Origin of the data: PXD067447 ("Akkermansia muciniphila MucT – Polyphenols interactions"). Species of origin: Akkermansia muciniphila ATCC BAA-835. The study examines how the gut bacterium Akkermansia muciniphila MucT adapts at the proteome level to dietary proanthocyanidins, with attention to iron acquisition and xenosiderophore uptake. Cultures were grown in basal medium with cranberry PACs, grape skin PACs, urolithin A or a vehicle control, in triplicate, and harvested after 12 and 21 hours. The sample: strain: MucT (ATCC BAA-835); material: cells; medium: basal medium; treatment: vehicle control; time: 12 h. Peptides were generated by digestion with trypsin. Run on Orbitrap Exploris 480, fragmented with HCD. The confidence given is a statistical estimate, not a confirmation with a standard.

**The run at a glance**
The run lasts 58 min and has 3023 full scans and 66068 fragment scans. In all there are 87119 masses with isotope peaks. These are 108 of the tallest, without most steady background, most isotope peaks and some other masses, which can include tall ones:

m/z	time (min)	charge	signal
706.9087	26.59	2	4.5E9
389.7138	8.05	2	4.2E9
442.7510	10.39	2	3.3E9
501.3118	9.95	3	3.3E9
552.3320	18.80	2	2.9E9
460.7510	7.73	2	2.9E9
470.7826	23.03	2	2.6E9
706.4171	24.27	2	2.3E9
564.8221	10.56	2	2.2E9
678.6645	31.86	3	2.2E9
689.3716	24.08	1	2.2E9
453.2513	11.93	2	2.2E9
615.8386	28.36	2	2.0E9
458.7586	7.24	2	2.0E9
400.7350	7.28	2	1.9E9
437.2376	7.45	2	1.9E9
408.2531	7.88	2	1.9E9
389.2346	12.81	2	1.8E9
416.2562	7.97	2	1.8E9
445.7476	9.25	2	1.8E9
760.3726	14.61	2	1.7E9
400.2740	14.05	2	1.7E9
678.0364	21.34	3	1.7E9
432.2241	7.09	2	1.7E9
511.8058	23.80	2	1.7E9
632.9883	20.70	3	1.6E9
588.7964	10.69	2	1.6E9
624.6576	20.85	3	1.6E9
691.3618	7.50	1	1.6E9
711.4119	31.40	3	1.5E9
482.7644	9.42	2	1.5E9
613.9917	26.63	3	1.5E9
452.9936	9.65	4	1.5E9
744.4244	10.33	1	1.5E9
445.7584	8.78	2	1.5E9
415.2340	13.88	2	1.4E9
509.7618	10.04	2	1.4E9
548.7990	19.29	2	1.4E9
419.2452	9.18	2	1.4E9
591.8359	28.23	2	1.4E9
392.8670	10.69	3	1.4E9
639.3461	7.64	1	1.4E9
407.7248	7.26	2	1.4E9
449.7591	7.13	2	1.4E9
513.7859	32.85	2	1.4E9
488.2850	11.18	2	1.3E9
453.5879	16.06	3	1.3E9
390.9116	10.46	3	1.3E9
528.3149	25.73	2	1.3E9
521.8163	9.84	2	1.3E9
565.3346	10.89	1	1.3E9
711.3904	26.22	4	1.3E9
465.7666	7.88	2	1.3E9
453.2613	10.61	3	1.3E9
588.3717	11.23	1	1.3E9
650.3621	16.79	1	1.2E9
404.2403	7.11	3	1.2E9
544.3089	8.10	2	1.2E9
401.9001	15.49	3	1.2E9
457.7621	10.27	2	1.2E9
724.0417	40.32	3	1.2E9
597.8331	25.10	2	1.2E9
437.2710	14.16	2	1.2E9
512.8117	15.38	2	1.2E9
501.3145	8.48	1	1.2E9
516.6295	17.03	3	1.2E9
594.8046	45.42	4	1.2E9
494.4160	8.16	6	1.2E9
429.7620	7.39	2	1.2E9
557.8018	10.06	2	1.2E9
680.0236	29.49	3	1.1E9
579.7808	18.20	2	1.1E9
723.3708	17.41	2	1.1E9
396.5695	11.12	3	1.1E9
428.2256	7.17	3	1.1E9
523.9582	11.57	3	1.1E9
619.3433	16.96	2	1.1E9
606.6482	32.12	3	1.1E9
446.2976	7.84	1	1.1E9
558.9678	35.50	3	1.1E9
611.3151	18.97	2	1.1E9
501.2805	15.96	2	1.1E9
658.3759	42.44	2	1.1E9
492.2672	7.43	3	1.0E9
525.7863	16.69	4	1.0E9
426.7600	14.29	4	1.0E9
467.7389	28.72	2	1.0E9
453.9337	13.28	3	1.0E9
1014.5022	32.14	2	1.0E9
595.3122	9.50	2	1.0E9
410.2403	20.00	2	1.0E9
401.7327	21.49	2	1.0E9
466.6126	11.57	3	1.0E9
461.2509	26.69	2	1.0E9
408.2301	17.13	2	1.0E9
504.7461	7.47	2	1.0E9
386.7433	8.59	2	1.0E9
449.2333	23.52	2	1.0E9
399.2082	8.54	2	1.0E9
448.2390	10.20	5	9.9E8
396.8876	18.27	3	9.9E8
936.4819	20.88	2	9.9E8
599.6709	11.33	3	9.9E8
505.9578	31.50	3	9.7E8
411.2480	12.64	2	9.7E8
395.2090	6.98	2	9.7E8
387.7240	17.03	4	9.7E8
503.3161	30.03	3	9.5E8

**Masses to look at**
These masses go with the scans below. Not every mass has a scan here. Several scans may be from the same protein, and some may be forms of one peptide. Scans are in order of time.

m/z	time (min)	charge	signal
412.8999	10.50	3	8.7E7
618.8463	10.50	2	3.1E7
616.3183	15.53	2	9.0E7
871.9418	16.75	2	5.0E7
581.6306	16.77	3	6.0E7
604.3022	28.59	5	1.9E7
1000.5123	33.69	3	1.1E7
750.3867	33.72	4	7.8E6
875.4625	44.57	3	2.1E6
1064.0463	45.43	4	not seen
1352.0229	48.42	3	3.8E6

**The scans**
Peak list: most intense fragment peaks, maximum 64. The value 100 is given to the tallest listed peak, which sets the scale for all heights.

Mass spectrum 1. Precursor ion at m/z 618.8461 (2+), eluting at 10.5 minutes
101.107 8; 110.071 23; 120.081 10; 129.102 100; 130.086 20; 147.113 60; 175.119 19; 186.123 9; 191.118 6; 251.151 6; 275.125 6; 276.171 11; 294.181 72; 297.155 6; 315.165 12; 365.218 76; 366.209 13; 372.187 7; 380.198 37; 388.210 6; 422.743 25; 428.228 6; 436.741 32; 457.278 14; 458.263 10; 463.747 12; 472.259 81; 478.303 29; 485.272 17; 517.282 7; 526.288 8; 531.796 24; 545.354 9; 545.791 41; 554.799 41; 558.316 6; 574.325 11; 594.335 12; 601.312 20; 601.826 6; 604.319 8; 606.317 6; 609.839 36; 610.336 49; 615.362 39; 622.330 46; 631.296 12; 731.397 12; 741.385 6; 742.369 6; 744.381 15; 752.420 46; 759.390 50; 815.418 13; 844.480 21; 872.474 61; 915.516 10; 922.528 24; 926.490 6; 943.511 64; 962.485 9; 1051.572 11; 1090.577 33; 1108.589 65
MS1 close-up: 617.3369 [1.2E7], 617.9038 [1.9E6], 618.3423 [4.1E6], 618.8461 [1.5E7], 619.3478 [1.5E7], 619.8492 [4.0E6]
Proposed sequence: KGEGIHHIAFK (99%)
Source protein: Methylmalonyl-CoA epimerase (Amuc_0200, B2UM95)
Ion assignments: 147.113 (y1+) | 294.181 (y2+) | 365.218 (y3+) | 478.303 (y4+) | 615.362 (y5+) | 752.420 (y6+) | 922.528 (y8+) | 1051.572 (y9+) | 526.288 (y9++) | 1108.589 (y10+) | 554.799 (y10++) | 186.123 (b2+) | 315.165 (b3+) | 372.187 (b4+) | 485.272 (b5+) | 622.330 (b6+) | 759.390 (b7+) | 380.198 (b7++) | 872.474 (b8+) | 436.741 (b8++) | 943.511 (b9+) | 472.259 (b9++) | 1090.577 (b10+) | 545.791 (b10++) | 129.102 (y1-H2O+) | 130.086 (y1-NH3+) | 276.171 (y2-H2O+) | 517.282 (y9-H2O++) | 297.155 (b3-H2O+) | 604.319 (b6-H2O+) | 741.385 (b7-H2O+) | 742.369 (b7-NH3+) | 428.228 (b8-NH3++) | 926.490 (b9-NH3+) | 463.747 (b9-NH3++) | 101.107 (a1+) | 457.278 (a5+) | 594.335 (a6+) | 731.397 (a7+) | 844.480 (a8+) | 915.516 (a9+) | 609.839 (p-H2O++) | 610.336 (p-NH3++) | 251.151 (int(IH)) | 275.125 (int(HH)) | 388.210 (int(IHH)) | 110.071 (imm H) | 120.081 (imm F)

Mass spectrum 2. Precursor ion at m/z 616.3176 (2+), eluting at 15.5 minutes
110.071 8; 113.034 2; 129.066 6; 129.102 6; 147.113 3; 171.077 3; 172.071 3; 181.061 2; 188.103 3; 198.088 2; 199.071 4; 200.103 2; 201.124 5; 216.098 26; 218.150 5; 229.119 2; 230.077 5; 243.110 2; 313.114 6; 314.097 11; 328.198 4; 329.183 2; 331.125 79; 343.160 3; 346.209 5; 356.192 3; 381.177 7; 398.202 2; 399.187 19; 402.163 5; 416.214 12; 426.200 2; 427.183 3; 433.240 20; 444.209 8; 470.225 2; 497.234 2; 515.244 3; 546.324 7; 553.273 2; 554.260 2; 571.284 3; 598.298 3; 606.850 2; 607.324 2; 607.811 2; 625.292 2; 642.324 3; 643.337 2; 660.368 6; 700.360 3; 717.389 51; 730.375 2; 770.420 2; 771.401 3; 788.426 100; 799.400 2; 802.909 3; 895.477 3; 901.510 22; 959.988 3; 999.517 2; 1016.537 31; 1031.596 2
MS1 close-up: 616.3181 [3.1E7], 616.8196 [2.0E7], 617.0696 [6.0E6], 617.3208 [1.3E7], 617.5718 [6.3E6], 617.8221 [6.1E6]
Proposed sequence: TNDIAGNISQAK (99%)
Source protein: Methylmalonyl-CoA epimerase (Amuc_0200, B2UM95)
Ion assignments: 147.113 (y1+) | 218.150 (y2+) | 346.209 (y3+) | 433.240 (y4+) | 546.324 (y5+) | 660.368 (y6+) | 717.389 (y7+) | 788.426 (y8+) | 901.510 (y9+) | 1016.537 (y10+) | 216.098 (b2+) | 331.125 (b3+) | 444.209 (b4+) | 515.244 (b5+) | 799.400 (b8+) | 129.102 (y1-H2O+) | 201.124 (y2-NH3+) | 328.198 (y3-H2O+) | 329.183 (y3-NH3+) | 416.214 (y4-NH3+) | 643.337 (y6-NH3+) | 700.360 (y7-NH3+) | 770.420 (y8-H2O+) | 771.401 (y8-NH3+) | 999.517 (y10-NH3+) | 198.088 (b2-H2O+) | 199.071 (b2-NH3+) | 313.114 (b3-H2O+) | 314.097 (b3-NH3+) | 426.200 (b4-H2O+) | 427.183 (b4-NH3+) | 497.234 (b5-H2O+) | 554.260 (b6-H2O+) | 188.103 (a2+) | 129.066 (int(AG)) | 172.071 (int(GN)) | 200.103 (int(QA)) | 229.119 (int(DI)) | 230.077 (int(ND)) | 243.110 (int(AGN)) | 343.160 (int(NDI)) | 356.192 (int(IAGN))

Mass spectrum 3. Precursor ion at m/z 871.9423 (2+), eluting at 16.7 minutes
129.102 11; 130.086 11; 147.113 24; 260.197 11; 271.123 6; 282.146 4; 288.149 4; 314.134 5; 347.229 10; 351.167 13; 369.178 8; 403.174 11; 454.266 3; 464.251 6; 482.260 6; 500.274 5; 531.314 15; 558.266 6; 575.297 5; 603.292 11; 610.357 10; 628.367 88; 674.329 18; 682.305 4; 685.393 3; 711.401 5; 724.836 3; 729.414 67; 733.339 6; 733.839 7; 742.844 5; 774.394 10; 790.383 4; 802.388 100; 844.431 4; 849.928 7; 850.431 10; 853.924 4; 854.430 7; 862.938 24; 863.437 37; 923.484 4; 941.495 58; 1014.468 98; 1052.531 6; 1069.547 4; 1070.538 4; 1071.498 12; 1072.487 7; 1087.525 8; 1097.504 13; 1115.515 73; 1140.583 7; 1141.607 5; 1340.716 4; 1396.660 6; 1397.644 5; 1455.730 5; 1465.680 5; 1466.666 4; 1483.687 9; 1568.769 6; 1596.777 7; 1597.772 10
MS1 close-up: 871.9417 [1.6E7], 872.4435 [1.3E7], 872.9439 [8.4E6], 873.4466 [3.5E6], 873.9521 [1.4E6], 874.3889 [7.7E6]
Proposed sequence: MRDSIAQPDTPPSSIK (99%)
Source protein: Flotillin-like protein FloA (floA, B2UQ16)
Ion assignments: 147.113 (y1+) | 260.197 (y2+) | 347.229 (y3+) | 531.314 (y5+) | 628.367 (y6+) | 729.414 (y7+) | 941.495 (y9+) | 1069.547 (y10+) | 1140.583 (y11+) | 1340.716 (y13+) | 1455.730 (y14+) | 288.149 (b2+) | 403.174 (b3+) | 603.292 (b5+) | 674.329 (b6+) | 802.388 (b7+) | 1014.468 (b9+) | 1115.515 (b10+) | 558.266 (b10++) | 1396.660 (b13+) | 1483.687 (b14+) | 1596.777 (b15+) | 129.102 (y1-H2O+) | 130.086 (y1-NH3+) | 610.357 (y6-H2O+) | 711.401 (y7-H2O+) | 923.484 (y9-H2O+) | 1052.531 (y10-NH3+) | 271.123 (b2-NH3+) | 1097.504 (b10-H2O+) | 1465.680 (b14-H2O+) | 1466.666 (b14-NH3+) | 733.339 (b14-H2O++) | 733.839 (b14-NH3++) | 575.297 (a5+) | 774.394 (a7+) | 1087.525 (a10+) | 1568.769 (a15+) | 862.938 (p-H2O++) | 282.146 (int(PPS)) | 314.134 (int(PDT)) | 369.178 (int(PPSS)) | 482.260 (int(PPSSI)) | 863.437 (p-H2O++ M+1) | 1597.772 (b15+ M+1)

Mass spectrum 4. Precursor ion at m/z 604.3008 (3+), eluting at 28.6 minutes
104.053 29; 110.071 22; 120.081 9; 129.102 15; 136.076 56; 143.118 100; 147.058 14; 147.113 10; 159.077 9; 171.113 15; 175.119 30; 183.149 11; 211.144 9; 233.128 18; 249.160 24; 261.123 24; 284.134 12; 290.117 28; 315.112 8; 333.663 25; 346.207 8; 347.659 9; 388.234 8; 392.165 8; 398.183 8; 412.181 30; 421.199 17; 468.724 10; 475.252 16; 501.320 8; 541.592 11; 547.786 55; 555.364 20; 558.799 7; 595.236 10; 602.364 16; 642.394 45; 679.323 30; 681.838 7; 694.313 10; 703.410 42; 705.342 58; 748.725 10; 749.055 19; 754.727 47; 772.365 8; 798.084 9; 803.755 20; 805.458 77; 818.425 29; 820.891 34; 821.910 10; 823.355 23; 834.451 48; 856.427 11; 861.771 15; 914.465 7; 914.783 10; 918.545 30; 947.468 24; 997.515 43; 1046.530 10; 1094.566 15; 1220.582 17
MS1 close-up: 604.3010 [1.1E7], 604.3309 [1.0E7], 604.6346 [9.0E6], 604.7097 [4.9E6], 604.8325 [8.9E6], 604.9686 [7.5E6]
Proposed sequence: none found
Seems to contain ions of: IPYMTTIAAAR (2+, m/z 604.33): 175.119 (y1+) | 211.144 (b2+) | 388.234 (y4+) | 602.364 (y6+) | 703.410 (y7+) | 834.451 (y8+) | 997.515 (y9+) | 1094.566 (y10+)

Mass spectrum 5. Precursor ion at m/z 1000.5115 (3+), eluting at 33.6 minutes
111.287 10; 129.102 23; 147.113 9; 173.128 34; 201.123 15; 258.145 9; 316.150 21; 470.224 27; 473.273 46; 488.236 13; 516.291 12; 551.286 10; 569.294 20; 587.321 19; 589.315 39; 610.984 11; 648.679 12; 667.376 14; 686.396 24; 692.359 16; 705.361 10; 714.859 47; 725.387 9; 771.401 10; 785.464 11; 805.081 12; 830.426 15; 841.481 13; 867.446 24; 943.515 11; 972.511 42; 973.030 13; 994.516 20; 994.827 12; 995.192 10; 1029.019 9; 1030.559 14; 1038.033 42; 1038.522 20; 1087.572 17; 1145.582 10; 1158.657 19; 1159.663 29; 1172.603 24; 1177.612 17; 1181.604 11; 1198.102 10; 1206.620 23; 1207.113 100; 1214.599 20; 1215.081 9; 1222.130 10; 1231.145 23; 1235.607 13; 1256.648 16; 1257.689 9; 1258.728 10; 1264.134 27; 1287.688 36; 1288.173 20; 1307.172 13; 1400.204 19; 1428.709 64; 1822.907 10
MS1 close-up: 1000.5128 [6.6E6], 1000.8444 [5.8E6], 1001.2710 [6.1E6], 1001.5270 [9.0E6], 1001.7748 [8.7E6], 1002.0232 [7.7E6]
Proposed sequence: no reliable match

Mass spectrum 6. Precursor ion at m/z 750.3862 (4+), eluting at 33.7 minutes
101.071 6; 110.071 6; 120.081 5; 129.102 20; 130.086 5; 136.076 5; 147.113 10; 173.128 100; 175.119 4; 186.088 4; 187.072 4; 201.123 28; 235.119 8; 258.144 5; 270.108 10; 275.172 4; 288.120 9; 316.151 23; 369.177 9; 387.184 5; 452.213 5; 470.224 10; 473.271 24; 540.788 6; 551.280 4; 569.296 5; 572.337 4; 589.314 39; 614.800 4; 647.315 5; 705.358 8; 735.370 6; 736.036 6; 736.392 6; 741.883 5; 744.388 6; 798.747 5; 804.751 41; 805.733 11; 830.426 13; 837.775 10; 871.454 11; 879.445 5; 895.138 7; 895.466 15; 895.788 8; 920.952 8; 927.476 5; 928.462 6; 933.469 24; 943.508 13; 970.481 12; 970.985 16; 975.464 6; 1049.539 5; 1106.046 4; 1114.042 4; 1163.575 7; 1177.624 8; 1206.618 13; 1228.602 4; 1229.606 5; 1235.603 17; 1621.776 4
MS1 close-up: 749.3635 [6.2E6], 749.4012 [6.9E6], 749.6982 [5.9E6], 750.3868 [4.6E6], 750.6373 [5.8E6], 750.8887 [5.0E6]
Proposed sequence: SLDATVPYYRDALGLGEPHIEEVPTQK (99%)
Source protein: Methylmalonyl-CoA epimerase (Amuc_0200, B2UM95)
Ion assignments: 147.113 (y1+) | 275.172 (y2+) | 473.271 (y4+) | 572.337 (y5+) | 830.426 (y7+) | 943.508 (y8+) | 540.788 (y9++) | 1177.624 (y10+) | 589.314 (y10++) | 1206.618 (y21++) | 804.751 (y21+++) | 837.775 (y22+++) | 871.454 (y23+++) | 895.138 (y24+++) | 933.469 (y25+++) | 201.123 (b2+) | 316.151 (b3+) | 387.184 (b4+) | 129.102 (y1-H2O+) | 130.086 (y1-NH3+) | 258.144 (y2-NH3+) | 369.177 (b4-H2O+) | 470.224 (b5-H2O+) | 569.296 (b6-H2O+) | 173.128 (a2+) | 187.072 (int(DA)) | 235.119 (int(PH)) | 270.108 (int(DAT-H2O)) | 288.120 (int(DAT)) | 705.358 (int(PHIEEV)) | 101.071 (imm Q) | 110.071 (imm H) | 136.076 (imm Y) | 895.466 (y24+++ M+1)

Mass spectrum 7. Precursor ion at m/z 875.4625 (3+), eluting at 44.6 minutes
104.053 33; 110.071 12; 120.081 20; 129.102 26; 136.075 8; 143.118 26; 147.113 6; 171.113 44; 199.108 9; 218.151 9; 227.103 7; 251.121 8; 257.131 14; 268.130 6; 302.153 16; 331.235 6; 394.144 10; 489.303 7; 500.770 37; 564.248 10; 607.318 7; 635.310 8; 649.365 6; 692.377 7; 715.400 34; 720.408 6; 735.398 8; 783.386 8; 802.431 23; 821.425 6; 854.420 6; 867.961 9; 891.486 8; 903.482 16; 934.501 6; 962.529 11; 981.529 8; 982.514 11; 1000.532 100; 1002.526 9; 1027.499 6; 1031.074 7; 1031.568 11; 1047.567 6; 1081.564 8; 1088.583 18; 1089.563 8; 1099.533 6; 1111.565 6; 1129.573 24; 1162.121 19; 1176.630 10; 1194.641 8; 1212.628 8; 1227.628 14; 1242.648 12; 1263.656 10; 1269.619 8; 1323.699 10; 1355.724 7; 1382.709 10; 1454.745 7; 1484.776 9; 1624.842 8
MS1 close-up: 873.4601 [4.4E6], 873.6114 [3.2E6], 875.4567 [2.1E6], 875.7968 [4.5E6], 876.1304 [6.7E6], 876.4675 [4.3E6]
Proposed sequence: VAMFDVAGVHIELLEPTSPESAIAK (99%)
Source protein: Methylmalonyl-CoA epimerase (Amuc_0200, B2UM95)
Ion assignments: 147.113 (y1+) | 218.151 (y2+) | 331.235 (y3+) | 489.303 (y5+) | 715.400 (y7+) | 802.431 (y8+) | 903.482 (y9+) | 1000.532 (y10+) | 500.770 (y10++) | 1129.573 (y11+) | 1242.648 (y12+) | 1355.724 (y13+) | 1484.776 (y14+) | 867.961 (y16++) | 981.529 (y19++) | 1031.074 (y20++) | 1088.583 (y21++) | 1162.121 (y22++) | 1227.628 (y23++) | 171.113 (b2+) | 302.153 (b3+) | 564.248 (b5+) | 1027.499 (b10+) | 1269.619 (b12+) | 635.310 (b12++) | 1382.709 (b13+) | 1624.842 (b15+) | 129.102 (y1-H2O+) | 982.514 (y10-H2O+) | 1111.565 (y11-H2O+) | 143.118 (a2+) | 199.108 (int(PT)) | 227.103 (int(EP)) | 394.144 (int(MFD)) | 104.053 (imm M) | 110.071 (imm H) | 120.081 (imm F) | 1031.568 (y20++ M+1)

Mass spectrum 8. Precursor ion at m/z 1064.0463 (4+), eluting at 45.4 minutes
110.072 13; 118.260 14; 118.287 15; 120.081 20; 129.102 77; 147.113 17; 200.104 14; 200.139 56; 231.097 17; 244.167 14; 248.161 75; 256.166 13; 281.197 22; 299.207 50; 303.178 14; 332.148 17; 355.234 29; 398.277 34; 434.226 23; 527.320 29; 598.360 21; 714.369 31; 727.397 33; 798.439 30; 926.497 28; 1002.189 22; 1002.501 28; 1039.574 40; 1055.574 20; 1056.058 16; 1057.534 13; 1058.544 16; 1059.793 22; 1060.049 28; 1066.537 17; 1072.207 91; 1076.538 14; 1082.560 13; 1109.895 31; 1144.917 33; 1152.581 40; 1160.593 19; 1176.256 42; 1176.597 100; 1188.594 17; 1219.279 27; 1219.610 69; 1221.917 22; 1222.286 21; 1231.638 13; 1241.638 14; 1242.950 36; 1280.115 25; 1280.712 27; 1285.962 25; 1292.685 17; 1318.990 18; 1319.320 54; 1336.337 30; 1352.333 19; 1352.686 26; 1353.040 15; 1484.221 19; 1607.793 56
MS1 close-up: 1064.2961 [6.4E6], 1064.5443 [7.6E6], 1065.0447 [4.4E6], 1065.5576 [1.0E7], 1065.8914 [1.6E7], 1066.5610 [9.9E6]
Proposed sequence: AKVVEAEAQIPMAMAEAFRNGNLGVLDYARYQNVVADTK (90%)
Source protein: Flotillin-like protein FloA (floA, B2UQ16)
Ion assignments: 147.113 (y1+) | 248.161 (y2+) | 434.226 (y4+) | 714.369 (y12++) | 1292.685 (y23++) | 1607.793 (y29++) | 1072.207 (y29+++) | 1109.895 (y30+++) | 1152.581 (y31+++) | 1176.256 (y32+++) | 1219.279 (y33+++) | 1242.950 (y34+++) | 1285.962 (y35+++) | 1318.990 (y36+++) | 200.139 (b2+) | 299.207 (b3+) | 398.277 (b4+) | 527.320 (b5+) | 598.360 (b6+) | 727.397 (b7+) | 798.439 (b8+) | 926.497 (b9+) | 1039.574 (b10+) | 129.102 (y1-H2O+) | 1176.597 (y10-NH3+) | 281.197 (b3-H2O+) | 1059.793 (p-NH3++++) | 200.104 (int(AQ)) | 120.081 (imm F) | 1060.049 (p-NH3++++ M+1) | 1219.610 (y33+++ M+1) | 1319.320 (y36+++ M+1)

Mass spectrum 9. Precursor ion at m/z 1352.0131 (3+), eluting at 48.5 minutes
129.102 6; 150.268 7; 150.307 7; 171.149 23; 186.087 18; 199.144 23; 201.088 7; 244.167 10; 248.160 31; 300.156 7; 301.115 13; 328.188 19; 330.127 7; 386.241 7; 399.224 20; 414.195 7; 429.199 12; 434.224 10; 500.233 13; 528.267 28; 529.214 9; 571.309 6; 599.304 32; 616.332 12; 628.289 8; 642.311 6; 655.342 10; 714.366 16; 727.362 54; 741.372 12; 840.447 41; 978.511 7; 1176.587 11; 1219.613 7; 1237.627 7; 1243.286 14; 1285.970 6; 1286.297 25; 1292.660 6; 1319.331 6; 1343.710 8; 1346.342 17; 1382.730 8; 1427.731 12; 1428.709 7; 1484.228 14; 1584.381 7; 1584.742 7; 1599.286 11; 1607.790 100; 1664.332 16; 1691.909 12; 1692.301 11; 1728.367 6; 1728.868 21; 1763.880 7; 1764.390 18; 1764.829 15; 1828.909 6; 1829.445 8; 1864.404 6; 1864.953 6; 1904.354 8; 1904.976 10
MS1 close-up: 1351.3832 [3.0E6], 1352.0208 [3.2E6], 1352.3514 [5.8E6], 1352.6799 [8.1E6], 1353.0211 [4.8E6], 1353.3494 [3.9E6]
Against scan 8, the neutral mass is about 199.14 Da lighter. The peaks in common include that scan's y2+, y4+, y12++, y23++, y29++ and y35+++. Shifted by that mass: scan 8's b4+ to 199.144 (b2+ here), b5+ to 328.188 (b3+ here), b6+ to 399.224 (b4+ here), b7+ to 528.267 (b5+ here), b8+ to 599.304 (b6+ here).
Proposed sequence: VVEAEAQIPMAMAEAFRNGNLGVLDYARYQNVVADTK (90%)
Source protein: Flotillin-like protein FloA (floA, B2UQ16)
Ion assignments: 248.160 (y2+) | 434.224 (y4+) | 1427.731 (y12+) | 714.366 (y12++) | 1292.660 (y23++) | 1607.790 (y29++) | 1664.332 (y30++) | 1728.367 (y31++) | 1763.880 (y32++) | 1285.970 (y35+++) | 199.144 (b2+) | 328.188 (b3+) | 399.224 (b4+) | 528.267 (b5+) | 599.304 (b6+) | 727.362 (b7+) | 840.447 (b8+) | 129.102 (y1-H2O+) | 1599.286 (y29-NH3++) | 171.149 (a2+) | 571.309 (a6+) | 1346.342 (p-NH3+++) | 201.088 (int(EA)) | 300.156 (int(VEA)) | 330.127 (int(EAE)) | 429.199 (int(VEAE)) | 1286.297 (y35+++ M+1) | 1728.868 (y31++ M+1) | 1764.390 (y32++ M+1)

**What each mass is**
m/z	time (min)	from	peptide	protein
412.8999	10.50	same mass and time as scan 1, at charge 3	KGEGIHHIAFK	Methylmalonyl-CoA epimerase (B2UM95)
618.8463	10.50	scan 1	KGEGIHHIAFK	Methylmalonyl-CoA epimerase (B2UM95)
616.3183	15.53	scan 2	TNDIAGNISQAK	Methylmalonyl-CoA epimerase (B2UM95)
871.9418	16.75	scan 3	MRDSIAQPDTPPSSIK	floA
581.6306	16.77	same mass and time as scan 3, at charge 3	MRDSIAQPDTPPSSIK	floA
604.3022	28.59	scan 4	not assigned	-
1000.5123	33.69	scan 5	not assigned	-
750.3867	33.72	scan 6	SLDATVPYYRDALGLGEPHIEEVPTQK	Methylmalonyl-CoA epimerase (B2UM95)
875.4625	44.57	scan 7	VAMFDVAGVHIELLEPTSPESAIAK	Methylmalonyl-CoA epimerase (B2UM95)
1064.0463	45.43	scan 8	AKVVEAEAQIPMAMAEAFRNGNLGVLDYARYQNVVADTK	floA
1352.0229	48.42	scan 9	VVEAEAQIPMAMAEAFRNGNLGVLDYARYQNVVADTK	floA

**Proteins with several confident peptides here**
- Scans 1, 2, 6 and 7: 4 peptides of Methylmalonyl-CoA epimerase (Amuc_0200, B2UM95). These scans cover residues 14-40, 43-67 and 72-94 of its 140 residues.
- Scans 3, 8 and 9: 3 peptides of Flotillin-like protein FloA (floA, B2UQ16). These scans cover residues 295-349 of its 349 residues.